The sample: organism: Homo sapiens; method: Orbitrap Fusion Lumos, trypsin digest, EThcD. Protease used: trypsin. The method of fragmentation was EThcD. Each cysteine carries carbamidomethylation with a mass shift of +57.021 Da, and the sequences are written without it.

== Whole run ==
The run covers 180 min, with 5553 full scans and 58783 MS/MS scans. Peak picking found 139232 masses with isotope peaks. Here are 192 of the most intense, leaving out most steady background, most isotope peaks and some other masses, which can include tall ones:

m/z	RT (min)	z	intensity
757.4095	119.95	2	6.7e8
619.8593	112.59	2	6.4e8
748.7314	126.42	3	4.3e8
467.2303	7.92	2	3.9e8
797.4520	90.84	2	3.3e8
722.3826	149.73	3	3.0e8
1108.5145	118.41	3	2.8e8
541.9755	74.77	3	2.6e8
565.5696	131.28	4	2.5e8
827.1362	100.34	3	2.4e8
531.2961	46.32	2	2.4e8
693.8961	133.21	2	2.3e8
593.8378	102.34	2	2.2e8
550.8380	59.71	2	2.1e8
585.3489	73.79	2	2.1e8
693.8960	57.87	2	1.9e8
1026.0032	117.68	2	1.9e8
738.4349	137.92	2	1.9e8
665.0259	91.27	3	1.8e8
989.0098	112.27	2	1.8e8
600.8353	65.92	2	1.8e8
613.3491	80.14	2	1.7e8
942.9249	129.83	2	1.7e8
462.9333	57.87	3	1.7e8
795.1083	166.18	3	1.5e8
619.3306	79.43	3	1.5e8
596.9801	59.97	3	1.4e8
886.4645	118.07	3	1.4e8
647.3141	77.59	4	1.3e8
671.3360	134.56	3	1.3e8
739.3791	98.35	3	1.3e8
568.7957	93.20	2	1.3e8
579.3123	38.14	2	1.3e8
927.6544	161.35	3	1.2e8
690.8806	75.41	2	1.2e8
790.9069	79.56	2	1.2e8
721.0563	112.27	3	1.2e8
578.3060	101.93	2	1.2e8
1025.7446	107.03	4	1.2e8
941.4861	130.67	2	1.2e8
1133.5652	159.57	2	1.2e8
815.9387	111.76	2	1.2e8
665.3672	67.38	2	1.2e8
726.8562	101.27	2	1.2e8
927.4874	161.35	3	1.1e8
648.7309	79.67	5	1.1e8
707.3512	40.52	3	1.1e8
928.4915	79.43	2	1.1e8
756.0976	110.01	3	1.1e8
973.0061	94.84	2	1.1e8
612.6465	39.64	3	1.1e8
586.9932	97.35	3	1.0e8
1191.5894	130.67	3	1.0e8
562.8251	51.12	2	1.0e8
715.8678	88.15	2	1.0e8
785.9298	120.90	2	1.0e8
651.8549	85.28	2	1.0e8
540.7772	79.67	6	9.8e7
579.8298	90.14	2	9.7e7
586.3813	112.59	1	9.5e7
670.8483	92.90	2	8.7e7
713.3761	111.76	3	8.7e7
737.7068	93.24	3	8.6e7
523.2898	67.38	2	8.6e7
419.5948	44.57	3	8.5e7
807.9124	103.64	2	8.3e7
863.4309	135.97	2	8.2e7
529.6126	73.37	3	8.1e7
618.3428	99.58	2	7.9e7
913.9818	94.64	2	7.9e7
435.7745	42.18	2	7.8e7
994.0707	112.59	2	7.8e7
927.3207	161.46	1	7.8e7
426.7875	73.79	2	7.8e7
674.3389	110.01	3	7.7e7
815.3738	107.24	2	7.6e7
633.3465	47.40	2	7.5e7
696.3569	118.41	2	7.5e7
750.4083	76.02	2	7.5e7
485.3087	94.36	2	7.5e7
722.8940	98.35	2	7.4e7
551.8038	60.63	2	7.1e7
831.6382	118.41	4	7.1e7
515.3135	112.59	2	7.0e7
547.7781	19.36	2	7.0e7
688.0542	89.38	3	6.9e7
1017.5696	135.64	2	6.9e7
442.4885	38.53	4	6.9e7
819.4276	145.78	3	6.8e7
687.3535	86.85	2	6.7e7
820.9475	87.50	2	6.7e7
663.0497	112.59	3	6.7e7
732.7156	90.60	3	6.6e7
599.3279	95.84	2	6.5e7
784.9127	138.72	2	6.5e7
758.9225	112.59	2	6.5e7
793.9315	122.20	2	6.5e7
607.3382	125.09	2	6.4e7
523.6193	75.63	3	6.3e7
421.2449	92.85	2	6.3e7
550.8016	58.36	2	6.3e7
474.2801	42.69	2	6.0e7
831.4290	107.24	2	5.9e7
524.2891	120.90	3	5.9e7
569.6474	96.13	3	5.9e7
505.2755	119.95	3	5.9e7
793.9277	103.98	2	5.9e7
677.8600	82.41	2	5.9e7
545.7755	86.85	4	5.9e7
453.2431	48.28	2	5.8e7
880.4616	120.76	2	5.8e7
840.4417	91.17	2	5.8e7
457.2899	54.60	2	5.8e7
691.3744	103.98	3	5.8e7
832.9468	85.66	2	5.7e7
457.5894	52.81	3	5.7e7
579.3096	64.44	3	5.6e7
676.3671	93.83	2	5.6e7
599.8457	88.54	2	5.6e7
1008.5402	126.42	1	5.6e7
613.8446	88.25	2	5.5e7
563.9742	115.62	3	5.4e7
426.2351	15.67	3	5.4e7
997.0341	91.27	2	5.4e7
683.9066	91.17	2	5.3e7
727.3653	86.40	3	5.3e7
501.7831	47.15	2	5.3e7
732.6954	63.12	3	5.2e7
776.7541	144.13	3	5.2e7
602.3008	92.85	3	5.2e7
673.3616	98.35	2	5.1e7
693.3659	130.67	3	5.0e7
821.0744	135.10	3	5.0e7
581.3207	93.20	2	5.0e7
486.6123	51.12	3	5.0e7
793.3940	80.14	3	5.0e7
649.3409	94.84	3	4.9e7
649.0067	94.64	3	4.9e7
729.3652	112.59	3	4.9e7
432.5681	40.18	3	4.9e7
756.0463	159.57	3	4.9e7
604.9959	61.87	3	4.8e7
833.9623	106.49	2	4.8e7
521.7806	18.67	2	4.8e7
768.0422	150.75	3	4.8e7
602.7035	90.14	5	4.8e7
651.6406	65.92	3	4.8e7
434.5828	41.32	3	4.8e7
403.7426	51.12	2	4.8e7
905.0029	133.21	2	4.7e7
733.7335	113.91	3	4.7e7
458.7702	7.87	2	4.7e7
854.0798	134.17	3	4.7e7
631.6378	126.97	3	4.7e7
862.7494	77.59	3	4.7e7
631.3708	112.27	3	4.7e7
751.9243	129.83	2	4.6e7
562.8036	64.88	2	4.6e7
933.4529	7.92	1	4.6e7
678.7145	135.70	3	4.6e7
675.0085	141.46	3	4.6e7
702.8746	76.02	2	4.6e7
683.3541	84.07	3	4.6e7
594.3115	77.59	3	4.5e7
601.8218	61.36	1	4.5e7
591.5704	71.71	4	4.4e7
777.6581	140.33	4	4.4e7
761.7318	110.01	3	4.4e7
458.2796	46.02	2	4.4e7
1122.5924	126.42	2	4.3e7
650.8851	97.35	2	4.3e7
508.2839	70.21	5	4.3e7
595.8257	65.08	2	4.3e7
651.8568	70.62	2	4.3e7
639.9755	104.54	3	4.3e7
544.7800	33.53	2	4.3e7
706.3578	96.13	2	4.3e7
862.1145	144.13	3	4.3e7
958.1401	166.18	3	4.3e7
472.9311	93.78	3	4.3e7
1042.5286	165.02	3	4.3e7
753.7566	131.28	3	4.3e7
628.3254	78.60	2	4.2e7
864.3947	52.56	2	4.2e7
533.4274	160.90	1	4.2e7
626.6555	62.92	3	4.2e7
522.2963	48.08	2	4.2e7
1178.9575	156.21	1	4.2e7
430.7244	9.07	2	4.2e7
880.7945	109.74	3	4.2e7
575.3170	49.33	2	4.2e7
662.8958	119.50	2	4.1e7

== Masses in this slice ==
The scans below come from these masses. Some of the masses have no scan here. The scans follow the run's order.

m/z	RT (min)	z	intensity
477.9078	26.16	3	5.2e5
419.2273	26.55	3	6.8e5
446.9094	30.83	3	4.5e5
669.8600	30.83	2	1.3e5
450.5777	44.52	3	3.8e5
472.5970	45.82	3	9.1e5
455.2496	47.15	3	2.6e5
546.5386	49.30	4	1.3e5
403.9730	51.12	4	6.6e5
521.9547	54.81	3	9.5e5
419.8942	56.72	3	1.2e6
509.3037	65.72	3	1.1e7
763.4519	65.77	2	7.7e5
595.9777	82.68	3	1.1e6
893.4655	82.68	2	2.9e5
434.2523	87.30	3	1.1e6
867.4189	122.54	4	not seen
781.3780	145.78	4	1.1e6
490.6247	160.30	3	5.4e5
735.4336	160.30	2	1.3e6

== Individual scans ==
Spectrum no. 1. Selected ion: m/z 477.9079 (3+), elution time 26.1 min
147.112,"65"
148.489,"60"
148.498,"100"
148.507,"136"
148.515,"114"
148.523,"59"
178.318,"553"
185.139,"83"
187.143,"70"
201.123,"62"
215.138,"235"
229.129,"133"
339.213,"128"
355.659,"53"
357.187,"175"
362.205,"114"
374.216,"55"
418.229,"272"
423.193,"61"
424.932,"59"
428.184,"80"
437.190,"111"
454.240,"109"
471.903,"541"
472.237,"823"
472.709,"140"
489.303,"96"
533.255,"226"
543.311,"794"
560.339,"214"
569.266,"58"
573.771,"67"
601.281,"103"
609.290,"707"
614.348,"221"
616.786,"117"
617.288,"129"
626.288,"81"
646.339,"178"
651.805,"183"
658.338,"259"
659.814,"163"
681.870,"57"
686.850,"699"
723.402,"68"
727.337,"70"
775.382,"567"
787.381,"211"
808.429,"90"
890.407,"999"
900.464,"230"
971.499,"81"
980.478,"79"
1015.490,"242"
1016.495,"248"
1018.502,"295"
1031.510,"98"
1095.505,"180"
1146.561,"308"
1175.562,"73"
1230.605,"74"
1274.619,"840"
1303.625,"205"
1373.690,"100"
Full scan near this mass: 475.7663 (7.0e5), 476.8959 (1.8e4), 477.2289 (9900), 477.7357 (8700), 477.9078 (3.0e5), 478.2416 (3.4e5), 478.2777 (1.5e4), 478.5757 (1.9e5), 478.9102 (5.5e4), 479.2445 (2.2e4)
Top hit: LTADDLEDKQQR
Estimated confidence: 0.99
Ion assignments:
147.112,"65" "none"
148.489,"60" "none"
148.498,"100" "none"
148.507,"136" "none"
148.515,"114" "none"
148.523,"59" "none"
178.318,"553" "none"
185.139,"83" "none"
187.143,"70" "a2"
201.123,"62" "none"
215.138,"235" "b2"
229.129,"133" "none"
339.213,"128" "none"
355.659,"53" "none"
357.187,"175" "none"
362.205,"114" "none"
374.216,"55" "none"
418.229,"272" "c4"
423.193,"61" "none"
424.932,"59" "none"
428.184,"80" "none"
437.190,"111" "none"
454.240,"109" "none"
471.903,"541" "parent-H2O³⁺"
472.237,"823" "parent-H2O³⁺ isotope"
472.709,"140" "none"
489.303,"96" "none"
533.255,"226" "c5"
543.311,"794" "z4"
560.339,"214" "none"
569.266,"58" "none"
573.771,"67" "y9²⁺"
601.281,"103" "z10²⁺"
609.290,"707" "y10²⁺"
614.348,"221" "none"
616.786,"117" "none"
617.288,"129" "none"
626.288,"81" "none"
646.339,"178" "c6"
651.805,"183" "z11²⁺"
658.338,"259" "z5"
659.814,"163" "y11²⁺"
681.870,"57" "none"
686.850,"699" "none"
723.402,"68" "none"
727.337,"70" "none"
775.382,"567" "c7"
787.381,"211" "z6"
808.429,"90" "none"
890.407,"999" "c8"
900.464,"230" "z7"
971.499,"81" "none"
980.478,"79" "none"
1015.490,"242" "z8"
1016.495,"248" "z8+H"
1018.502,"295" "c9"
1031.510,"98" "y8"
1095.505,"180" "none"
1146.561,"308" "none"
1175.562,"73" "none"
1230.605,"74" "none"
1274.619,"840" "c11"
1303.625,"205" "none"
1373.690,"100" "none"

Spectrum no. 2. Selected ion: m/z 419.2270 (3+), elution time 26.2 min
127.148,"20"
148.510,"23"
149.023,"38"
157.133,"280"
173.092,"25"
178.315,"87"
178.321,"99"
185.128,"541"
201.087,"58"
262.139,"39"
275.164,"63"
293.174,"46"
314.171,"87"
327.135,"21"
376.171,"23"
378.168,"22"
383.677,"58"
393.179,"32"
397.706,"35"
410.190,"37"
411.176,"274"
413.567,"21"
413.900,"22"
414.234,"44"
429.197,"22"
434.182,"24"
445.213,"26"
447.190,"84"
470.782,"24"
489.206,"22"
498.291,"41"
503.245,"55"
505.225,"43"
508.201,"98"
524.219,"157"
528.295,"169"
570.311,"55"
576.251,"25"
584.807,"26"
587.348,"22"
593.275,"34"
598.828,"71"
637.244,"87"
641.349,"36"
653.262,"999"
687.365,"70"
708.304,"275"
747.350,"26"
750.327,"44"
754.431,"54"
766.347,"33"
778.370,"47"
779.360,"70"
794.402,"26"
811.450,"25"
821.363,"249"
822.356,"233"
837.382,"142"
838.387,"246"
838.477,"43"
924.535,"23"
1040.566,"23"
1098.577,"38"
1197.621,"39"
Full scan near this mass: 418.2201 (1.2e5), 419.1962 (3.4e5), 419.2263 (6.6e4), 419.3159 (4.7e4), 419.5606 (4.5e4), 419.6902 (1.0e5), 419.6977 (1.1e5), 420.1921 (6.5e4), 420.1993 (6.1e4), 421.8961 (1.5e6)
Top hit: AEDIGIAKPDAR
Estimated confidence: 0.90
Ion assignments:
127.148,"20" "none"
148.510,"23" "none"
149.023,"38" "none"
157.133,"280" "none"
173.092,"25" "a2"
178.315,"87" "none"
178.321,"99" "none"
185.128,"541" "none"
201.087,"58" "b2"
262.139,"39" "none"
275.164,"63" "none"
293.174,"46" "none"
314.171,"87" "none"
327.135,"21" "none"
376.171,"23" "none"
378.168,"22" "none"
383.677,"58" "none"
393.179,"32" "none"
397.706,"35" "none"
410.190,"37" "none"
411.176,"274" "none"
413.567,"21" "none"
413.900,"22" "none"
414.234,"44" "none"
429.197,"22" "b4"
434.182,"24" "none"
445.213,"26" "none"
447.190,"84" "none"
470.782,"24" "y9²⁺"
489.206,"22" "none"
498.291,"41" "none"
503.245,"55" "c5"
505.225,"43" "none"
508.201,"98" "none"
524.219,"157" "none"
528.295,"169" "y10²⁺"
570.311,"55" "z5"
576.251,"25" "none"
584.807,"26" "z11²⁺"
587.348,"22" "none"
593.275,"34" "none"
598.828,"71" "none"
637.244,"87" "none"
641.349,"36" "z6"
653.262,"999" "none"
687.365,"70" "c7"
708.304,"275" "none"
747.350,"26" "none"
750.327,"44" "none"
754.431,"54" "z7"
766.347,"33" "none"
778.370,"47" "none"
779.360,"70" "none"
794.402,"26" "none"
811.450,"25" "z8"
821.363,"249" "none"
822.356,"233" "none"
837.382,"142" "none"
838.387,"246" "none"
838.477,"43" "none"
924.535,"23" "z9"
1040.566,"23" "z10+H"
1098.577,"38" "c11"
1197.621,"39" "none"
Likely interfering peptide: ALEMMDK (2+, m/z 419.20): b2 (185.128), y2 (262.139), b3 (314.171), y3 (393.179), b4 (445.213), y4 (524.219), b5 (576.251), y5 (653.262), y6 (766.347)

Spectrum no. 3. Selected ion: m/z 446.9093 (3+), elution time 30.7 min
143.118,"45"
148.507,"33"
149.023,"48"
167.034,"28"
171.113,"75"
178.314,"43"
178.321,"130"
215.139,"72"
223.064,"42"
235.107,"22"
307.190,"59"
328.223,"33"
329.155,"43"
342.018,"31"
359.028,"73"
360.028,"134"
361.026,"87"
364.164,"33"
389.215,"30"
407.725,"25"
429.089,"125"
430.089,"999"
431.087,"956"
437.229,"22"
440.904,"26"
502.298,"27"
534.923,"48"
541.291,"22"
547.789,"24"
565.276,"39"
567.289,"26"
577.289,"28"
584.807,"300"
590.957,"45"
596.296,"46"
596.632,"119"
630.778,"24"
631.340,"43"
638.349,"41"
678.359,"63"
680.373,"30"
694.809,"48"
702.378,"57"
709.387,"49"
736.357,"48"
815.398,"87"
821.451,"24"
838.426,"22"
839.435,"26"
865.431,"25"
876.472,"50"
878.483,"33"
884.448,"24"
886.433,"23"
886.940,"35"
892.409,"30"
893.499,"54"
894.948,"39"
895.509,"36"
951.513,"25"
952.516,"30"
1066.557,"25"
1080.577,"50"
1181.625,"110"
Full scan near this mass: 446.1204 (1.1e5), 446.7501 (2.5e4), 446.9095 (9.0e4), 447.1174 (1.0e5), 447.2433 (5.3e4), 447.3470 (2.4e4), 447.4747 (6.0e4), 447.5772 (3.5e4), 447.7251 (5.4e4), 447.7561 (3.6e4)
Top hit: AVSNLEAHLQTR
Estimated confidence: 0.99
Ion assignments:
143.118,"45" "a2"
148.507,"33" "none"
149.023,"48" "none"
167.034,"28" "none"
171.113,"75" "b2"
178.314,"43" "none"
178.321,"130" "none"
215.139,"72" "none"
223.064,"42" "none"
235.107,"22" "none"
307.190,"59" "none"
328.223,"33" "none"
329.155,"43" "none"
342.018,"31" "none"
359.028,"73" "none"
360.028,"134" "none"
361.026,"87" "none"
364.164,"33" "none"
389.215,"30" "c4"
407.725,"25" "none"
429.089,"125" "none"
430.089,"999" "none"
431.087,"956" "none"
437.229,"22" "none"
440.904,"26" "parent-H2O³⁺"
502.298,"27" "c5"
534.923,"48" "none"
541.291,"22" "y9²⁺"
547.789,"24" "none"
565.276,"39" "none"
567.289,"26" "none"
577.289,"28" "none"
584.807,"300" "y10²⁺"
590.957,"45" "none"
596.296,"46" "none"
596.632,"119" "none"
630.778,"24" "none"
631.340,"43" "c6"
638.349,"41" "z5"
678.359,"63" "none"
680.373,"30" "none"
694.809,"48" "none"
702.378,"57" "c7"
709.387,"49" "z6"
736.357,"48" "none"
815.398,"87" "none"
821.451,"24" "none"
838.426,"22" "z7"
839.435,"26" "c8"
865.431,"25" "none"
876.472,"50" "none"
878.483,"33" "none"
884.448,"24" "none"
886.433,"23" "none"
886.940,"35" "none"
892.409,"30" "none"
893.499,"54" "none"
894.948,"39" "none"
895.509,"36" "none"
951.513,"25" "z8"
952.516,"30" "c9"
1066.557,"25" "z9+H"
1080.577,"50" "c10"
1181.625,"110" "c11"

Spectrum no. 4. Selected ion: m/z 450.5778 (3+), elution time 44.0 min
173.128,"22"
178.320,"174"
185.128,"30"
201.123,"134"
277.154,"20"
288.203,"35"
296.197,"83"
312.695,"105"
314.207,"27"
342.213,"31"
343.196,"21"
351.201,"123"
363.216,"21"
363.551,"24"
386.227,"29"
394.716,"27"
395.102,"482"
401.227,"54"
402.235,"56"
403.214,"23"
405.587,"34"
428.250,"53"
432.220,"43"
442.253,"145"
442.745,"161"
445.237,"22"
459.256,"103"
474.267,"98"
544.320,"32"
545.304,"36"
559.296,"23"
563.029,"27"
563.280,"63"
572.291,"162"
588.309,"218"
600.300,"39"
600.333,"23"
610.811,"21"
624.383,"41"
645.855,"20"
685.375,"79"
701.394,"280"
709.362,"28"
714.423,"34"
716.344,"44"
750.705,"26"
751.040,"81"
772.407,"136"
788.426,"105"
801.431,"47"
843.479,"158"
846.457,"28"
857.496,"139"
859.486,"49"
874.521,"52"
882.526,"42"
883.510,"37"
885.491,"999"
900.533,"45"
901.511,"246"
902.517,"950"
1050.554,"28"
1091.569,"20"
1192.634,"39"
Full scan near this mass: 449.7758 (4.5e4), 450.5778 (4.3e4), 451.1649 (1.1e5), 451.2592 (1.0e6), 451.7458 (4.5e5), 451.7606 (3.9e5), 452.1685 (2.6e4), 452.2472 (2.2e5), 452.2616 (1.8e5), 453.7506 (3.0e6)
Top hit: IEHPQSLIDAAR
Estimated confidence: 0.90
Ion assignments:
173.128,"22" "none"
178.320,"174" "none"
185.128,"30" "none"
201.123,"134" "none"
277.154,"20" "none"
288.203,"35" "none"
296.197,"83" "none"
312.695,"105" "none"
314.207,"27" "none"
342.213,"31" "none"
343.196,"21" "none"
351.201,"123" "none"
363.216,"21" "none"
363.551,"24" "none"
386.227,"29" "none"
394.716,"27" "none"
395.102,"482" "none"
401.227,"54" "none"
402.235,"56" "none"
403.214,"23" "b7²⁺"
405.587,"34" "none"
428.250,"53" "none"
432.220,"43" "y4"
442.253,"145" "none"
442.745,"161" "none"
445.237,"22" "none"
459.256,"103" "none"
474.267,"98" "none"
544.320,"32" "none"
545.304,"36" "y5"
559.296,"23" "none"
563.029,"27" "none"
563.280,"63" "none"
572.291,"162" "none"
588.309,"218" "b11²⁺"
600.300,"39" "none"
600.333,"23" "none"
610.811,"21" "z11²⁺"
624.383,"41" "none"
645.855,"20" "none"
685.375,"79" "none"
701.394,"280" "none"
709.362,"28" "c6"
714.423,"34" "none"
716.344,"44" "none"
750.705,"26" "none"
751.040,"81" "none"
772.407,"136" "none"
788.426,"105" "none"
801.431,"47" "none"
843.479,"158" "none"
846.457,"28" "none"
857.496,"139" "none"
859.486,"49" "none"
874.521,"52" "none"
882.526,"42" "none"
883.510,"37" "none"
885.491,"999" "none"
900.533,"45" "none"
901.511,"246" "none"
902.517,"950" "none"
1050.554,"28" "c9"
1091.569,"20" "z10"
1192.634,"39" "c11"

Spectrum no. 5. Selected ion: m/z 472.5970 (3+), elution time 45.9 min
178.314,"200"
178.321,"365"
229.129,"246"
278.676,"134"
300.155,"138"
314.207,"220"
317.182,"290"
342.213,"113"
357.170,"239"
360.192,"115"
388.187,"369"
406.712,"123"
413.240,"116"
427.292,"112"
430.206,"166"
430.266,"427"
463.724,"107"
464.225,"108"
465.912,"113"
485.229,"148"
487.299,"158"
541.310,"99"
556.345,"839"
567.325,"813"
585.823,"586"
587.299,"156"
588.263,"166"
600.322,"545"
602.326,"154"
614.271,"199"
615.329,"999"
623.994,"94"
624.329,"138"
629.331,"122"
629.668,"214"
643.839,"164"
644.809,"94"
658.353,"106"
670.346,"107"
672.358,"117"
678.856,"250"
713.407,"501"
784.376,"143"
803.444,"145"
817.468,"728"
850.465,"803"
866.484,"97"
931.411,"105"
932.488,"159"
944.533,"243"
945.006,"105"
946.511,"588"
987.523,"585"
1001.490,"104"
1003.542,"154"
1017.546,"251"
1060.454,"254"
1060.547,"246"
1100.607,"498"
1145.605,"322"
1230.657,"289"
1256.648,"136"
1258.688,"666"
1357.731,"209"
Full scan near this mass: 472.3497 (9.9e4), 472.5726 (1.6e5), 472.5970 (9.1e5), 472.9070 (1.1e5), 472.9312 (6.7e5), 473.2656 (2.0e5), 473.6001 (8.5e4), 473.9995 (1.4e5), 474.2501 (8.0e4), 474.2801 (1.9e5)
Top hit: LGELHHLEAQLR
Estimated confidence: 0.99
Ion assignments:
178.314,"200" "none"
178.321,"365" "none"
229.129,"246" "none"
278.676,"134" "none"
300.155,"138" "b3"
314.207,"220" "none"
317.182,"290" "c3"
342.213,"113" "none"
357.170,"239" "none"
360.192,"115" "none"
388.187,"369" "none"
406.712,"123" "none"
413.240,"116" "b4"
427.292,"112" "none"
430.206,"166" "none"
430.266,"427" "c4"
463.724,"107" "none"
464.225,"108" "none"
465.912,"113" "none"
485.229,"148" "none"
487.299,"158" "y4"
541.310,"99" "none"
556.345,"839" "none"
567.325,"813" "c5"
585.823,"586" "none"
587.299,"156" "none"
588.263,"166" "none"
600.322,"545" "z5"
602.326,"154" "none"
614.271,"199" "none"
615.329,"999" "z10²⁺"
623.994,"94" "none"
624.329,"138" "none"
629.331,"122" "none"
629.668,"214" "none"
643.839,"164" "z11²⁺"
644.809,"94" "none"
658.353,"106" "none"
670.346,"107" "none"
672.358,"117" "none"
678.856,"250" "none"
713.407,"501" "z6"
784.376,"143" "none"
803.444,"145" "none"
817.468,"728" "c7"
850.465,"803" "z7"
866.484,"97" "y7"
931.411,"105" "none"
932.488,"159" "none"
944.533,"243" "none"
945.006,"105" "none"
946.511,"588" "c8"
987.523,"585" "z8"
1001.490,"104" "none"
1003.542,"154" "y8"
1017.546,"251" "c9"
1060.454,"254" "none"
1060.547,"246" "none"
1100.607,"498" "z9"
1145.605,"322" "c10"
1230.657,"289" "z10+H"
1256.648,"136" "none"
1258.688,"666" "c11"
1357.731,"209" "none"

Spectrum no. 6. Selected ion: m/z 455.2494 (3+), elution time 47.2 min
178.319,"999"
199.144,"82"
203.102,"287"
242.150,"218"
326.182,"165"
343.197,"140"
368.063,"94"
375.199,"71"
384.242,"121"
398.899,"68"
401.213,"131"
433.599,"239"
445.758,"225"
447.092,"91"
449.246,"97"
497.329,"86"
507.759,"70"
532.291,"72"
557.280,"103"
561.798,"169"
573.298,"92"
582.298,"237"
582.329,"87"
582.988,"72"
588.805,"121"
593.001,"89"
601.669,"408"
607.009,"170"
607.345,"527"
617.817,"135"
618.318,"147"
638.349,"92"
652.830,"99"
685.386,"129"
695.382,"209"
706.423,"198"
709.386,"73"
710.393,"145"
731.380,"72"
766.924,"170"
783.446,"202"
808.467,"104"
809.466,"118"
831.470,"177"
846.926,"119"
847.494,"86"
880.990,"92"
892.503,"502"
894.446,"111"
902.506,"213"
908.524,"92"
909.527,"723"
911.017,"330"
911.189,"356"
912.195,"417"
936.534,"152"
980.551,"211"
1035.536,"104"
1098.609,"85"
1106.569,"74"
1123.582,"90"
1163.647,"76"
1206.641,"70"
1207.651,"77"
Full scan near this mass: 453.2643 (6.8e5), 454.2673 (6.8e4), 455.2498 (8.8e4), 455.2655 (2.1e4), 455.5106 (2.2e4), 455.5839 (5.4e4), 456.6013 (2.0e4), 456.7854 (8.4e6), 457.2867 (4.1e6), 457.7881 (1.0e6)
Top hit: LQADHLLTAEPR
Estimated confidence: 0.99
Ion assignments:
178.319,"999" "none"
199.144,"82" "none"
203.102,"287" "none"
242.150,"218" "b2"
326.182,"165" "none"
343.197,"140" "none"
368.063,"94" "none"
375.199,"71" "none"
384.242,"121" "none"
398.899,"68" "none"
401.213,"131" "y3"
433.599,"239" "none"
445.758,"225" "none"
447.092,"91" "none"
449.246,"97" "parent-H2O³⁺"
497.329,"86" "none"
507.759,"70" "none"
532.291,"72" "none"
557.280,"103" "z5"
561.798,"169" "y10²⁺"
573.298,"92" "y5"
582.298,"237" "c5"
582.329,"87" "none"
582.988,"72" "none"
588.805,"121" "none"
593.001,"89" "none"
601.669,"408" "none"
607.009,"170" "none"
607.345,"527" "none"
617.817,"135" "z11²⁺"
618.318,"147" "z11²⁺ isotope"
638.349,"92" "none"
652.830,"99" "none"
685.386,"129" "none"
695.382,"209" "c6"
706.423,"198" "none"
709.386,"73" "none"
710.393,"145" "none"
731.380,"72" "none"
766.924,"170" "none"
783.446,"202" "z7"
808.467,"104" "c7"
809.466,"118" "none"
831.470,"177" "none"
846.926,"119" "none"
847.494,"86" "none"
880.990,"92" "none"
892.503,"502" "none"
894.446,"111" "none"
902.506,"213" "none"
908.524,"92" "none"
909.527,"723" "none"
911.017,"330" "none"
911.189,"356" "none"
912.195,"417" "none"
936.534,"152" "none"
980.551,"211" "c9"
1035.536,"104" "z9"
1098.609,"85" "none"
1106.569,"74" "z10"
1123.582,"90" "none"
1163.647,"76" "none"
1206.641,"70" "c11"
1207.651,"77" "c11 isotope"

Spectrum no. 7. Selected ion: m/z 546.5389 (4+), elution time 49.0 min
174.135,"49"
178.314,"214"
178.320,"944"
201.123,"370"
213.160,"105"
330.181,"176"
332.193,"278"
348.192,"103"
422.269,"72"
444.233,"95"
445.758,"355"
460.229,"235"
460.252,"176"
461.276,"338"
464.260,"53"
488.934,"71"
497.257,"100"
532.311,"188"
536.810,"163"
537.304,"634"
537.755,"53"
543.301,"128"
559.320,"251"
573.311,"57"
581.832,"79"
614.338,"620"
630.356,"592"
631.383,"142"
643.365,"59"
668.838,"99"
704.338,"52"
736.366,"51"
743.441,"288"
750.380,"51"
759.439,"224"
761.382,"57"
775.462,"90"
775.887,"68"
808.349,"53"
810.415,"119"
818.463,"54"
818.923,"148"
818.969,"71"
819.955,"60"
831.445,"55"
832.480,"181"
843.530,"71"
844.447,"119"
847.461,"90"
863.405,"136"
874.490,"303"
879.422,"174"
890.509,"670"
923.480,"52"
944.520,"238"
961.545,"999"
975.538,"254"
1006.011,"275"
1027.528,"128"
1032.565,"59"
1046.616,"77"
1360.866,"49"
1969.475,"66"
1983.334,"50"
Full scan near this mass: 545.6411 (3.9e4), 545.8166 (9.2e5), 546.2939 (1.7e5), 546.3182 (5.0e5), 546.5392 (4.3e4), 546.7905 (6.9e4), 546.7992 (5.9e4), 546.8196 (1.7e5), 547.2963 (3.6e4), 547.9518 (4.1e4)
Top hit: RHGEAIGQGDALNDVVLHPGK
Estimated confidence: 0.90
Ion assignments:
174.135,"49" "c1"
178.314,"214" "none"
178.320,"944" "none"
201.123,"370" "none"
213.160,"105" "none"
330.181,"176" "none"
332.193,"278" "none"
348.192,"103" "none"
422.269,"72" "none"
444.233,"95" "none"
445.758,"355" "none"
460.229,"235" "none"
460.252,"176" "none"
461.276,"338" "none"
464.260,"53" "none"
488.934,"71" "none"
497.257,"100" "c4"
532.311,"188" "none"
536.810,"163" "none"
537.304,"634" "y10-H2O²⁺"
537.755,"53" "b11-H2O²⁺"
543.301,"128" "none"
559.320,"251" "none"
573.311,"57" "none"
581.832,"79" "y11²⁺"
614.338,"620" "none"
630.356,"592" "none"
631.383,"142" "none"
643.365,"59" "none"
668.838,"99" "c13²⁺"
704.338,"52" "none"
736.366,"51" "none"
743.441,"288" "none"
750.380,"51" "none"
759.439,"224" "none"
761.382,"57" "none"
775.462,"90" "none"
775.887,"68" "c15²⁺"
808.349,"53" "none"
810.415,"119" "none"
818.463,"54" "none"
818.923,"148" "none"
818.969,"71" "none"
819.955,"60" "none"
831.445,"55" "none"
832.480,"181" "none"
843.530,"71" "none"
844.447,"119" "z17²⁺"
847.461,"90" "y8-NH3"
863.405,"136" "none"
874.490,"303" "none"
879.422,"174" "none"
890.509,"670" "none"
923.480,"52" "c9"
944.520,"238" "none"
961.545,"999" "none"
975.538,"254" "none"
1006.011,"275" "z20²⁺"
1027.528,"128" "c20²⁺"
1032.565,"59" "none"
1046.616,"77" "none"
1360.866,"49" "none"
1969.475,"66" "none"
1983.334,"50" "none"
Likely interfering peptide: VTFIAVQGQK (2+, m/z 545.82): b2 (201.123), y3 (332.193), b3 (348.192), y4 (460.252), b4 (461.276), b5 (532.311), y5 (559.320), y6 (630.356), b6 (631.383), y7 (743.441), b7 (759.439), y8 (890.509), b9 (944.520)

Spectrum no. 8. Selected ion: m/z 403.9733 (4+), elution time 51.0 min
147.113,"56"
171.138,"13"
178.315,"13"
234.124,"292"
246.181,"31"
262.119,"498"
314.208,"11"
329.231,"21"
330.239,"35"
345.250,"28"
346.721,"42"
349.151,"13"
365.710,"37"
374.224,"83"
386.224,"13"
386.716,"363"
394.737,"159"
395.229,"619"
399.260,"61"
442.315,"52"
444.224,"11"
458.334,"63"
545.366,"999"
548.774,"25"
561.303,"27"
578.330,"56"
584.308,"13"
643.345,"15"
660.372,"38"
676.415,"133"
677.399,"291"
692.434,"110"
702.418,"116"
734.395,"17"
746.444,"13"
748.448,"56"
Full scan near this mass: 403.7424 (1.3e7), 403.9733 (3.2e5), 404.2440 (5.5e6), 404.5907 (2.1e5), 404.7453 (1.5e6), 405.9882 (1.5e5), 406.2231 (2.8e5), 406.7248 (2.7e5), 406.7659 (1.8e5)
Top hit: PVKHDLYQDLGLSK
Estimated confidence: 0.45
Ion assignments:
147.113,"56" "y1"
171.138,"13" "none"
178.315,"13" "none"
234.124,"292" "none"
246.181,"31" "none"
262.119,"498" "none"
314.208,"11" "none"
329.231,"21" "none"
330.239,"35" "none"
345.250,"28" "none"
346.721,"42" "none"
349.151,"13" "none"
365.710,"37" "none"
374.224,"83" "none"
386.224,"13" "none"
386.716,"363" "none"
394.737,"159" "none"
395.229,"619" "none"
399.260,"61" "none"
442.315,"52" "none"
444.224,"11" "none"
458.334,"63" "none"
545.366,"999" "none"
548.774,"25" "b9²⁺"
561.303,"27" "none"
578.330,"56" "none"
584.308,"13" "none"
643.345,"15" "none"
660.372,"38" "none"
676.415,"133" "none"
677.399,"291" "none"
692.434,"110" "none"
702.418,"116" "none"
734.395,"17" "none"
746.444,"13" "none"
748.448,"56" "none"
Likely interfering peptide: NFSLVVK (2+, m/z 403.74): y2 (246.181), b2 (262.119), y3 (345.250), b3 (349.151), y4 (458.334), y5 (545.366), b5 (561.303), b6 (660.372), y6 (692.434)

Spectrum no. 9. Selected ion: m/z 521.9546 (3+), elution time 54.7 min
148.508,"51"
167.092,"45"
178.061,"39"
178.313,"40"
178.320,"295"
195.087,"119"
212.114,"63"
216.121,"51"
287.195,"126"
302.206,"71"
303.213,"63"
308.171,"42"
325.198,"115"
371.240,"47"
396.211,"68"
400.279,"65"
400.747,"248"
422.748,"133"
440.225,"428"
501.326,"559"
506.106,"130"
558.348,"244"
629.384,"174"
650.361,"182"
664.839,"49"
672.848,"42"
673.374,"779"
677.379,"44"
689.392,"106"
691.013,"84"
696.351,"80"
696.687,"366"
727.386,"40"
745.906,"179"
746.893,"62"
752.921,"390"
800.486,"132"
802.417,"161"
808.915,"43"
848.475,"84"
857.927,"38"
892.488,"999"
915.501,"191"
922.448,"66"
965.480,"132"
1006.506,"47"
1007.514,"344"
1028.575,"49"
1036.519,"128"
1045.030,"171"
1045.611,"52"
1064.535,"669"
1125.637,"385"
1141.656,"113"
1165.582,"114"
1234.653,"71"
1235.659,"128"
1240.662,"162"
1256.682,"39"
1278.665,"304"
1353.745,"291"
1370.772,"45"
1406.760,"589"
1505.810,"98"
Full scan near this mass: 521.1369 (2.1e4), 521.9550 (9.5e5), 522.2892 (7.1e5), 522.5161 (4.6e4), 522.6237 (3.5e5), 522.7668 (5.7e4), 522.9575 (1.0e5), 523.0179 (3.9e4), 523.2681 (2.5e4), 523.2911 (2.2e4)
Top hit: GHLDIPLEDGTIKR
Estimated confidence: 0.99
Ion assignments:
148.508,"51" "none"
167.092,"45" "a2"
178.061,"39" "none"
178.313,"40" "none"
178.320,"295" "none"
195.087,"119" "b2"
212.114,"63" "c2"
216.121,"51" "none"
287.195,"126" "z2"
302.206,"71" "none"
303.213,"63" "y2"
308.171,"42" "b3"
325.198,"115" "c3"
371.240,"47" "none"
396.211,"68" "none"
400.279,"65" "z3"
400.747,"248" "none"
422.748,"133" "none"
440.225,"428" "c4"
501.326,"559" "z4"
506.106,"130" "none"
558.348,"244" "z5"
629.384,"174" "none"
650.361,"182" "c6"
664.839,"49" "none"
672.848,"42" "none"
673.374,"779" "z6"
677.379,"44" "z12²⁺"
689.392,"106" "y6"
691.013,"84" "none"
696.351,"80" "none"
696.687,"366" "none"
727.386,"40" "none"
745.906,"179" "z13²⁺"
746.893,"62" "none"
752.921,"390" "none"
800.486,"132" "none"
802.417,"161" "z7"
808.915,"43" "none"
848.475,"84" "none"
857.927,"38" "none"
892.488,"999" "c8"
915.501,"191" "z8"
922.448,"66" "none"
965.480,"132" "none"
1006.506,"47" "c9-H"
1007.514,"344" "c9"
1028.575,"49" "y9"
1036.519,"128" "none"
1045.030,"171" "none"
1045.611,"52" "none"
1064.535,"669" "c10"
1125.637,"385" "z10"
1141.656,"113" "y10"
1165.582,"114" "c11"
1234.653,"71" "none"
1235.659,"128" "none"
1240.662,"162" "z11"
1256.682,"39" "y11"
1278.665,"304" "c12"
1353.745,"291" "z12"
1370.772,"45" "none"
1406.760,"589" "c13"
1505.810,"98" "none"

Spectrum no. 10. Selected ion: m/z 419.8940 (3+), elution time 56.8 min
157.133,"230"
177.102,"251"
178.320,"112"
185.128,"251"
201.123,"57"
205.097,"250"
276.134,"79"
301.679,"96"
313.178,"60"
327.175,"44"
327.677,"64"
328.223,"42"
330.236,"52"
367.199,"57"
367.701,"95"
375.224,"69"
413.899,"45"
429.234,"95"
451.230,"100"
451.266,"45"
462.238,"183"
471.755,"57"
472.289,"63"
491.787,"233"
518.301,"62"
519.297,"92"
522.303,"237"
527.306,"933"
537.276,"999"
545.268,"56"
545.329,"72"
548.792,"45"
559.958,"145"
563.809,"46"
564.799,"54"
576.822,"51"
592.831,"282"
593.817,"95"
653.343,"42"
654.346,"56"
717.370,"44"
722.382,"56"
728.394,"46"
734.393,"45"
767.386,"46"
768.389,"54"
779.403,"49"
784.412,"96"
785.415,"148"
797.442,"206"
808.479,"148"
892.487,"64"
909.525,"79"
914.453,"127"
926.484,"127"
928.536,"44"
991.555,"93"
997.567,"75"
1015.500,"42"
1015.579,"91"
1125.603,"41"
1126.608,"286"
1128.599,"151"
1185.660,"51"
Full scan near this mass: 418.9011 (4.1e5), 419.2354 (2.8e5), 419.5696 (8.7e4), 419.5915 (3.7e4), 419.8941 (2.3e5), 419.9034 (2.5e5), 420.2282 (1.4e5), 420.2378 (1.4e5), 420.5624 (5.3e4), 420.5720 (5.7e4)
Top hit: ALMEHPAFTIK
Estimated confidence: 0.50
Close rivals: ALMEHPAFTLK 0.50
Leucine and isoleucine cannot be told apart here.
Ion assignments (top candidate):
157.133,"230" "a2"
177.102,"251" "none"
178.320,"112" "none"
185.128,"251" "b2"
201.123,"57" "none"
205.097,"250" "none"
276.134,"79" "none"
301.679,"96" "none"
313.178,"60" "none"
327.175,"44" "none"
327.677,"64" "none"
328.223,"42" "none"
330.236,"52" "none"
367.199,"57" "none"
367.701,"95" "none"
375.224,"69" "none"
413.899,"45" "none"
429.234,"95" "none"
451.230,"100" "none"
451.266,"45" "none"
462.238,"183" "c4"
471.755,"57" "y8²⁺"
472.289,"63" "none"
491.787,"233" "none"
518.301,"62" "none"
519.297,"92" "none"
522.303,"237" "none"
527.306,"933" "none"
537.276,"999" "y9²⁺"
545.268,"56" "none"
545.329,"72" "none"
548.792,"45" "none"
559.958,"145" "none"
563.809,"46" "none"
564.799,"54" "c10²⁺"
576.822,"51" "none"
592.831,"282" "none"
593.817,"95" "y10²⁺"
653.343,"42" "none"
654.346,"56" "none"
717.370,"44" "none"
722.382,"56" "none"
728.394,"46" "none"
734.393,"45" "none"
767.386,"46" "c7"
768.389,"54" "none"
779.403,"49" "none"
784.412,"96" "none"
785.415,"148" "none"
797.442,"206" "z7"
808.479,"148" "none"
892.487,"64" "none"
909.525,"79" "none"
914.453,"127" "c8"
926.484,"127" "z8"
928.536,"44" "none"
991.555,"93" "none"
997.567,"75" "none"
1015.500,"42" "c9"
1015.579,"91" "none"
1125.603,"41" "none"
1126.608,"286" "none"
1128.599,"151" "none"
1185.660,"51" "none"
Likely interfering peptide: SHLLAMGGLVEK (3+, m/z 418.90): y3 (375.224), b4 (451.266), b5 (522.303), y5 (545.329), b6 (653.343)

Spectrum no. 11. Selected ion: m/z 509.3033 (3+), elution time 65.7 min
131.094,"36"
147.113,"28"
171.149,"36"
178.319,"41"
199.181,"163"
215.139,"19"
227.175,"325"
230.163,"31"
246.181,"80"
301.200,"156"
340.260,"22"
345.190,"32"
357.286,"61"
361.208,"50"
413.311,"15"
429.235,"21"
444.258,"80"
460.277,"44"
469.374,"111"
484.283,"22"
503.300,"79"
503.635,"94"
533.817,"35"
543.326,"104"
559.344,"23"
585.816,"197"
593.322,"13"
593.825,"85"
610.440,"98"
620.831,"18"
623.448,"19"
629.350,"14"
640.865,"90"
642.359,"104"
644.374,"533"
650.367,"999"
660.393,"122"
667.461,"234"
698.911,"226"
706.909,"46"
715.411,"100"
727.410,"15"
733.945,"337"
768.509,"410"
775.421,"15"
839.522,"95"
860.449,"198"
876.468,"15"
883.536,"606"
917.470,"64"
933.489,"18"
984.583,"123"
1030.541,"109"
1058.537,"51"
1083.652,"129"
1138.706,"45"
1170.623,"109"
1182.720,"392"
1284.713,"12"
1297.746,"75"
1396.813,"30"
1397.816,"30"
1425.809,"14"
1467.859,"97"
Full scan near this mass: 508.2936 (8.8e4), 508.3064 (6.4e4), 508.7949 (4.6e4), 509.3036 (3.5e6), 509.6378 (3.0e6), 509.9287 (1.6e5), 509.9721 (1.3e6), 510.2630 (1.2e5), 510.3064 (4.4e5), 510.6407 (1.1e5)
Top hit: LILRPGTDTVVDVK
Estimated confidence: 0.99
Ion assignments:
131.094,"36" "z1"
147.113,"28" "y1"
171.149,"36" "none"
178.319,"41" "none"
199.181,"163" "a2"
215.139,"19" "none"
227.175,"325" "b2"
230.163,"31" "z2"
246.181,"80" "y2"
301.200,"156" "none"
340.260,"22" "b3"
345.190,"32" "z3"
357.286,"61" "c3"
361.208,"50" "y3"
413.311,"15" "none"
429.235,"21" "none"
444.258,"80" "z4"
460.277,"44" "y4"
469.374,"111" "none"
484.283,"22" "b9²⁺"
503.300,"79" "parent-H2O³⁺"
503.635,"94" "parent-H2O³⁺ isotope"
533.817,"35" "b10²⁺"
543.326,"104" "z5"
559.344,"23" "y5"
585.816,"197" "z11²⁺"
593.322,"13" "none"
593.825,"85" "y11²⁺"
610.440,"98" "c5"
620.831,"18" "none"
623.448,"19" "none"
629.350,"14" "none"
640.865,"90" "b12²⁺"
642.359,"104" "z12²⁺"
644.374,"533" "z6"
650.367,"999" "y12²⁺"
660.393,"122" "y6"
667.461,"234" "c6"
698.911,"226" "c13²⁺"
706.909,"46" "y13²⁺"
715.411,"100" "none"
727.410,"15" "none"
733.945,"337" "none"
768.509,"410" "c7"
775.421,"15" "y7"
839.522,"95" "none"
860.449,"198" "z8"
876.468,"15" "y8"
883.536,"606" "c8"
917.470,"64" "z9"
933.489,"18" "y9"
984.583,"123" "c9"
1030.541,"109" "y10"
1058.537,"51" "none"
1083.652,"129" "c10"
1138.706,"45" "none"
1170.623,"109" "z11"
1182.720,"392" "c11"
1284.713,"12" "z12+H"
1297.746,"75" "c12"
1396.813,"30" "c13"
1397.816,"30" "c13 isotope"
1425.809,"14" "none"
1467.859,"97" "none"

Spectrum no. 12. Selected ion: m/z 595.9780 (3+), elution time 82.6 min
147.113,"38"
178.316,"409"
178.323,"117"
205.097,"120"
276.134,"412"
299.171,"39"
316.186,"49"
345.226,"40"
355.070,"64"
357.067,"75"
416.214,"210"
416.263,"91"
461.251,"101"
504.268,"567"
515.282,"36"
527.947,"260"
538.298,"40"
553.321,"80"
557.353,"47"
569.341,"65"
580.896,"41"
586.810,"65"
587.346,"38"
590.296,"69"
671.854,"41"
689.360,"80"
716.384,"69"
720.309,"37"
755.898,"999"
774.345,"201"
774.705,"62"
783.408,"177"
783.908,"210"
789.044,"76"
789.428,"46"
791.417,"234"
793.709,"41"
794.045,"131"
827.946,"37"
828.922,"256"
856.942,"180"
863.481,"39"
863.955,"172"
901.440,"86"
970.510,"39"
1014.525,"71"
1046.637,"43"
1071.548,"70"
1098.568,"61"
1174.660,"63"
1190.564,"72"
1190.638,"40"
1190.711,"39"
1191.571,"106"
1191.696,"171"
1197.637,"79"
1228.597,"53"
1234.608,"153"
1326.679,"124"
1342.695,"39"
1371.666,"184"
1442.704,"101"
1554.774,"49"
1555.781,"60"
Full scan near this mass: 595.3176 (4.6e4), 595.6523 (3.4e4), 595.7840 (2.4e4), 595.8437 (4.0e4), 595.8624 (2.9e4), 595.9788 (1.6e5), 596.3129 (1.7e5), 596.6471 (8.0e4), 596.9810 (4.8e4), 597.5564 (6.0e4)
Top hit: GFAPAEVDPIGYHAITK
Estimated confidence: 0.99
Ion assignments:
147.113,"38" "y1"
178.316,"409" "none"
178.323,"117" "none"
205.097,"120" "b2"
276.134,"412" "b3"
299.171,"39" "none"
316.186,"49" "none"
345.226,"40" "z3"
355.070,"64" "none"
357.067,"75" "none"
416.214,"210" "none"
416.263,"91" "z4"
461.251,"101" "c5"
504.268,"567" "y14³⁺"
515.282,"36" "none"
527.947,"260" "y15³⁺"
538.298,"40" "none"
553.321,"80" "z5"
557.353,"47" "none"
569.341,"65" "y5"
580.896,"41" "none"
586.810,"65" "none"
587.346,"38" "none"
590.296,"69" "c6"
671.854,"41" "y12²⁺"
689.360,"80" "c7"
716.384,"69" "z6"
720.309,"37" "none"
755.898,"999" "y14²⁺"
774.345,"201" "none"
774.705,"62" "none"
783.408,"177" "z15²⁺"
783.908,"210" "z15²⁺ isotope"
789.044,"76" "none"
789.428,"46" "y7"
791.417,"234" "y15²⁺"
793.709,"41" "none"
794.045,"131" "none"
827.946,"37" "none"
828.922,"256" "c16²⁺"
856.942,"180" "z16²⁺"
863.481,"39" "none"
863.955,"172" "none"
901.440,"86" "c9"
970.510,"39" "none"
1014.525,"71" "c10"
1046.637,"43" "none"
1071.548,"70" "c11"
1098.568,"61" "z10"
1174.660,"63" "none"
1190.564,"72" "none"
1190.638,"40" "none"
1190.711,"39" "none"
1191.571,"106" "none"
1191.696,"171" "none"
1197.637,"79" "z11"
1228.597,"53" "none"
1234.608,"153" "c12"
1326.679,"124" "z12"
1342.695,"39" "y12"
1371.666,"184" "c13"
1442.704,"101" "c14"
1554.774,"49" "c15-H"
1555.781,"60" "c15"

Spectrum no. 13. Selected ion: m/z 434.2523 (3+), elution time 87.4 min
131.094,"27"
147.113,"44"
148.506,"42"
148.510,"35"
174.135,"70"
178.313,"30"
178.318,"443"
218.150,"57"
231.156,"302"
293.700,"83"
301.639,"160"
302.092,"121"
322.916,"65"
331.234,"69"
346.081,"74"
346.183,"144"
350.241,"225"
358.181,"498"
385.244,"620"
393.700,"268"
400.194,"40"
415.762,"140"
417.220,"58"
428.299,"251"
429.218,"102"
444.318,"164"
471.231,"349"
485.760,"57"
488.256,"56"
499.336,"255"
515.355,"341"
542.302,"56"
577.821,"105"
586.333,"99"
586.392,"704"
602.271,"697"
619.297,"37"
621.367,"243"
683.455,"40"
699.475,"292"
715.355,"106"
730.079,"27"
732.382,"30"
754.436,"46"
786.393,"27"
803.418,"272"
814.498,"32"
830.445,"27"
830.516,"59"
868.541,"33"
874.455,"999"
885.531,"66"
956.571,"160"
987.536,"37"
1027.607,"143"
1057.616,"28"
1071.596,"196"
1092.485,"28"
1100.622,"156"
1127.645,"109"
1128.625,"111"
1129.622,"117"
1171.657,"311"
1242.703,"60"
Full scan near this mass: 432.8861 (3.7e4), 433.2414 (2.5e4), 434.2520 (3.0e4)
Top hit: RGDAAMLAALLAK
Estimated confidence: 0.99
Ion assignments:
131.094,"27" "z1"
147.113,"44" "y1"
148.506,"42" "none"
148.510,"35" "none"
174.135,"70" "c1"
178.313,"30" "none"
178.318,"443" "none"
218.150,"57" "y2"
231.156,"302" "c2"
293.700,"83" "y6²⁺"
301.639,"160" "b6²⁺"
302.092,"121" "none"
322.916,"65" "none"
331.234,"69" "y3"
346.081,"74" "none"
346.183,"144" "c3"
350.241,"225" "y7²⁺"
358.181,"498" "b7²⁺"
385.244,"620" "none"
393.700,"268" "b8²⁺"
400.194,"40" "b4"
415.762,"140" "y8²⁺"
417.220,"58" "c4"
428.299,"251" "z4"
429.218,"102" "b9²⁺"
444.318,"164" "y4"
471.231,"349" "b5"
485.760,"57" "b10²⁺"
488.256,"56" "c5"
499.336,"255" "z5"
515.355,"341" "y5"
542.302,"56" "b11²⁺"
577.821,"105" "b12²⁺"
586.333,"99" "c12²⁺"
586.392,"704" "y6"
602.271,"697" "b6"
619.297,"37" "c6"
621.367,"243" "none"
683.455,"40" "z7"
699.475,"292" "y7"
715.355,"106" "b7"
730.079,"27" "none"
732.382,"30" "c7"
754.436,"46" "none"
786.393,"27" "b8"
803.418,"272" "c8"
814.498,"32" "z8"
830.445,"27" "none"
830.516,"59" "y8"
868.541,"33" "none"
874.455,"999" "c9"
885.531,"66" "z9"
956.571,"160" "z10"
987.536,"37" "c10"
1027.607,"143" "none"
1057.616,"28" "none"
1071.596,"196" "z11"
1092.485,"28" "none"
1100.622,"156" "c11"
1127.645,"109" "none"
1128.625,"111" "z12"
1129.622,"117" "z12+H"
1171.657,"311" "c12"
1242.703,"60" "none"

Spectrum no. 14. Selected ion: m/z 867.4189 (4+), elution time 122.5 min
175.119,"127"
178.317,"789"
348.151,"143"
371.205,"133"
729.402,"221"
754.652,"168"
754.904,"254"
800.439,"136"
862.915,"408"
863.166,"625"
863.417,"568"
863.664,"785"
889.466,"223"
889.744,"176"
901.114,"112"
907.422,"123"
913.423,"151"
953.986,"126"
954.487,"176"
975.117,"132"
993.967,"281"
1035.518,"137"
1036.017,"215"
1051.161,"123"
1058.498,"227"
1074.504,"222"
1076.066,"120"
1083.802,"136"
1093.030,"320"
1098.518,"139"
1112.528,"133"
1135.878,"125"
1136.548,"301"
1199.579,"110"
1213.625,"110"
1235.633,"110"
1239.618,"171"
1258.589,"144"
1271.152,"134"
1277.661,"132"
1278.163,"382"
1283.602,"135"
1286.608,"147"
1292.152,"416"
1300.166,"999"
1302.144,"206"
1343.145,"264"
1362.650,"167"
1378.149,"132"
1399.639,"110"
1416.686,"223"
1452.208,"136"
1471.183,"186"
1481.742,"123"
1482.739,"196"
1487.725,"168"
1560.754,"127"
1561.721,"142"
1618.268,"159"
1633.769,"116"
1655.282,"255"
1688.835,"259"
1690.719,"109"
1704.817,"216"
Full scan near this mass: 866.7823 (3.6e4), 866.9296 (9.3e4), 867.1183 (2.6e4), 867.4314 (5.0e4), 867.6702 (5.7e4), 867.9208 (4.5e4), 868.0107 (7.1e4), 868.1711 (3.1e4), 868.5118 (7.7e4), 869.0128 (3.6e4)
Top hit: NTDFAAFIGAQSLQKPAEYDDPDATANANLAAR
Estimated confidence: 0.90
Ion assignments:
175.119,"127" "y1"
178.317,"789" "none"
348.151,"143" "c3"
371.205,"133" "none"
729.402,"221" "y7"
754.652,"168" "none"
754.904,"254" "none"
800.439,"136" "y8"
862.915,"408" "parent-H2O⁴⁺"
863.166,"625" "parent-NH3⁴⁺"
863.417,"568" "parent-NH3⁴⁺ isotope"
863.664,"785" "parent-NH3⁴⁺ 2nd isotope"
889.466,"223" "c17²⁺"
889.744,"176" "none"
901.114,"112" "none"
907.422,"123" "none"
913.423,"151" "none"
953.986,"126" "c18²⁺"
954.487,"176" "c18²⁺ isotope"
975.117,"132" "none"
993.967,"281" "z19²⁺"
1035.518,"137" "c19²⁺"
1036.017,"215" "c19²⁺ isotope"
1051.161,"123" "none"
1058.498,"227" "none"
1074.504,"222" "none"
1076.066,"120" "none"
1083.802,"136" "none"
1093.030,"320" "c20²⁺"
1098.518,"139" "none"
1112.528,"133" "none"
1135.878,"125" "none"
1136.548,"301" "b11"
1199.579,"110" "none"
1213.625,"110" "none"
1235.633,"110" "none"
1239.618,"171" "none"
1258.589,"144" "none"
1271.152,"134" "none"
1277.661,"132" "none"
1278.163,"382" "none"
1283.602,"135" "z13"
1286.608,"147" "none"
1292.152,"416" "none"
1300.166,"999" "none"
1302.144,"206" "none"
1343.145,"264" "none"
1362.650,"167" "none"
1378.149,"132" "c26²⁺"
1399.639,"110" "z14+H"
1416.686,"223" "none"
1452.208,"136" "none"
1471.183,"186" "none"
1481.742,"123" "c14"
1482.739,"196" "c14 isotope"
1487.725,"168" "none"
1560.754,"127" "z30²⁺"
1561.721,"142" "z15"
1618.268,"159" "z31²⁺"
1633.769,"116" "none"
1655.282,"255" "c32²⁺"
1688.835,"259" "none"
1690.719,"109" "z16"
1704.817,"216" "none"

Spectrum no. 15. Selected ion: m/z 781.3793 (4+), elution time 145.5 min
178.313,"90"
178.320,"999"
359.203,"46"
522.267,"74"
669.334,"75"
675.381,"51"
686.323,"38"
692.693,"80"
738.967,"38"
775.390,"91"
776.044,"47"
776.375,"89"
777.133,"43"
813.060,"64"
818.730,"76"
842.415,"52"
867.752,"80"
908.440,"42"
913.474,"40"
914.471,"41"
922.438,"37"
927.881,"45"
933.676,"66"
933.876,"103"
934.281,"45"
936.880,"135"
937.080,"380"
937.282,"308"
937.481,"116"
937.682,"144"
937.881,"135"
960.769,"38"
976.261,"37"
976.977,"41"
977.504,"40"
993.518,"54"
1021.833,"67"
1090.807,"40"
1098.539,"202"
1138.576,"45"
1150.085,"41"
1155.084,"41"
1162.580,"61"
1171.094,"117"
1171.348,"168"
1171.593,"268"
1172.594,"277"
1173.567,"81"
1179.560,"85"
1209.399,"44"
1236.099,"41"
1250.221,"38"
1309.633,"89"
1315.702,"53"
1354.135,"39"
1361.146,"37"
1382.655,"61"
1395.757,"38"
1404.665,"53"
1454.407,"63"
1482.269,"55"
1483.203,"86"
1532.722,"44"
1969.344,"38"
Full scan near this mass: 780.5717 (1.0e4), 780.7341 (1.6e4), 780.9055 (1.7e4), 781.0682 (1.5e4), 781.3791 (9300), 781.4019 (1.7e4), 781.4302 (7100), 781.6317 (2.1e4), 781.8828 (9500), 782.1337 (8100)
Top hit: WLTHFPNDPSLDGPDRTLDYLFYSPR
Estimated confidence: 0.65
Ion assignments:
178.313,"90" "none"
178.320,"999" "none"
359.203,"46" "y3"
522.267,"74" "y4"
669.334,"75" "y5"
675.381,"51" "none"
686.323,"38" "none"
692.693,"80" "none"
738.967,"38" "none"
775.390,"91" "none"
776.044,"47" "none"
776.375,"89" "none"
777.133,"43" "none"
813.060,"64" "none"
818.730,"76" "b21³⁺"
842.415,"52" "z14²⁺"
867.752,"80" "b22³⁺"
908.440,"42" "none"
913.474,"40" "c7"
914.471,"41" "c7 isotope"
922.438,"37" "none"
927.881,"45" "none"
933.676,"66" "none"
933.876,"103" "none"
934.281,"45" "none"
936.880,"135" "none"
937.080,"380" "none"
937.282,"308" "none"
937.481,"116" "none"
937.682,"144" "none"
937.881,"135" "none"
960.769,"38" "none"
976.261,"37" "none"
976.977,"41" "none"
977.504,"40" "none"
993.518,"54" "none"
1021.833,"67" "none"
1090.807,"40" "none"
1098.539,"202" "none"
1138.576,"45" "none"
1150.085,"41" "none"
1155.084,"41" "none"
1162.580,"61" "none"
1171.094,"117" "none"
1171.348,"168" "none"
1171.593,"268" "none"
1172.594,"277" "none"
1173.567,"81" "none"
1179.560,"85" "c20²⁺"
1209.399,"44" "none"
1236.099,"41" "c21²⁺"
1250.221,"38" "none"
1309.633,"89" "c22²⁺"
1315.702,"53" "none"
1354.135,"39" "none"
1361.146,"37" "none"
1382.655,"61" "b23²⁺"
1395.757,"38" "none"
1404.665,"53" "none"
1454.407,"63" "none"
1482.269,"55" "none"
1483.203,"86" "c25²⁺"
1532.722,"44" "none"
1969.344,"38" "none"

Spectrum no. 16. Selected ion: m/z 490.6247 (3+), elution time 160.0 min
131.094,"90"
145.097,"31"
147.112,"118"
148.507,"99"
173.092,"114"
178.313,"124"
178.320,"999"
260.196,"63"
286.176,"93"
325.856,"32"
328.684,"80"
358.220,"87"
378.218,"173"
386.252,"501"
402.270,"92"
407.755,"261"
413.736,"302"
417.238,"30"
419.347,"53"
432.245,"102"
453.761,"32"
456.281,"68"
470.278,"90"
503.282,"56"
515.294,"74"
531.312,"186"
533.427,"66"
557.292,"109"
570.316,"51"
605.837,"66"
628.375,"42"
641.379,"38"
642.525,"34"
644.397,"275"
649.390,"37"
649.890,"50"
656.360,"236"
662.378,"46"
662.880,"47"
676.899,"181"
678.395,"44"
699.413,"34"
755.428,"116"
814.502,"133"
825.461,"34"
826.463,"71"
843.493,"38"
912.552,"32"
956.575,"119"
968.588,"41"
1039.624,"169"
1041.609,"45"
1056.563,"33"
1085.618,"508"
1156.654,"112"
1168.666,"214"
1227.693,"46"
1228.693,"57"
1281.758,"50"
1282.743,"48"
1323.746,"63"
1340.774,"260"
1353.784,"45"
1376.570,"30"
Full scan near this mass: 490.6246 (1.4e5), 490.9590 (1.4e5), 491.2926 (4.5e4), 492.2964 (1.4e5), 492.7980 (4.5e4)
Top hit: TAIEAAVVALEAAIK
Estimated confidence: 0.99
Ion assignments:
131.094,"90" "z1"
145.097,"31" "a2"
147.112,"118" "y1"
148.507,"99" "none"
173.092,"114" "b2"
178.313,"124" "none"
178.320,"999" "none"
260.196,"63" "y2"
286.176,"93" "b3"
325.856,"32" "none"
328.684,"80" "none"
358.220,"87" "y7²⁺"
378.218,"173" "none"
386.252,"501" "z4"
402.270,"92" "y4"
407.755,"261" "y8²⁺"
413.736,"302" "none"
417.238,"30" "none"
419.347,"53" "none"
432.245,"102" "c4"
453.761,"32" "none"
456.281,"68" "none"
470.278,"90" "none"
503.282,"56" "c5"
515.294,"74" "z5"
531.312,"186" "y5"
533.427,"66" "none"
557.292,"109" "b6"
570.316,"51" "none"
605.837,"66" "none"
628.375,"42" "z6"
641.379,"38" "z13²⁺"
642.525,"34" "none"
644.397,"275" "y6"
649.390,"37" "y13²⁺"
649.890,"50" "y13²⁺ isotope"
656.360,"236" "b7"
662.378,"46" "none"
662.880,"47" "none"
676.899,"181" "z14²⁺"
678.395,"44" "none"
699.413,"34" "z7"
755.428,"116" "b8"
814.502,"133" "y8"
825.461,"34" "none"
826.463,"71" "b9"
843.493,"38" "c9"
912.552,"32" "none"
956.575,"119" "c10"
968.588,"41" "z10"
1039.624,"169" "z11"
1041.609,"45" "none"
1056.563,"33" "none"
1085.618,"508" "c11"
1156.654,"112" "c12"
1168.666,"214" "z12"
1227.693,"46" "c13"
1228.693,"57" "c13 isotope"
1281.758,"50" "z13"
1282.743,"48" "none"
1323.746,"63" "b14"
1340.774,"260" "c14"
1353.784,"45" "none"
1376.570,"30" "none"

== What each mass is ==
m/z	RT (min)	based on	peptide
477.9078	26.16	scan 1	LTADDLEDKQQR
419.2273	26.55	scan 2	AEDIGIAKPDAR
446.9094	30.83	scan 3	AVSNLEAHLQTR
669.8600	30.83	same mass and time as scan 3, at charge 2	AVSNLEAHLQTR
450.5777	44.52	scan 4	IEHPQSLIDAAR
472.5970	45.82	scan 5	LGELHHLEAQLR
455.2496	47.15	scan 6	LQADHLLTAEPR
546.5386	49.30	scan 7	RHGEAIGQGDALNDVVLHPGK
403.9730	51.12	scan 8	PVKHDLYQDLGLSK (only a guess)
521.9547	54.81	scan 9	GHLDIPLEDGTIKR
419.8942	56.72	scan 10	ALMEHPAFTIK (I or L uncertain)
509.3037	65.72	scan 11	LILRPGTDTVVDVK
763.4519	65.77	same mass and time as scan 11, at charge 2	LILRPGTDTVVDVK
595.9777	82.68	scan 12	GFAPAEVDPIGYHAITK
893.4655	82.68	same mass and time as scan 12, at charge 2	GFAPAEVDPIGYHAITK
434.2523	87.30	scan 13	RGDAAMLAALLAK
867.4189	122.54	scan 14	NTDFAAFIGAQSLQKPAEYDDPDATANANLAAR
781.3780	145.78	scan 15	WLTHFPNDPSLDGPDRTLDYLFYSPR (uncertain)
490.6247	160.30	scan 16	TAIEAAVVALEAAIK
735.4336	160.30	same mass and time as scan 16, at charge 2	TAIEAAVVALEAAIK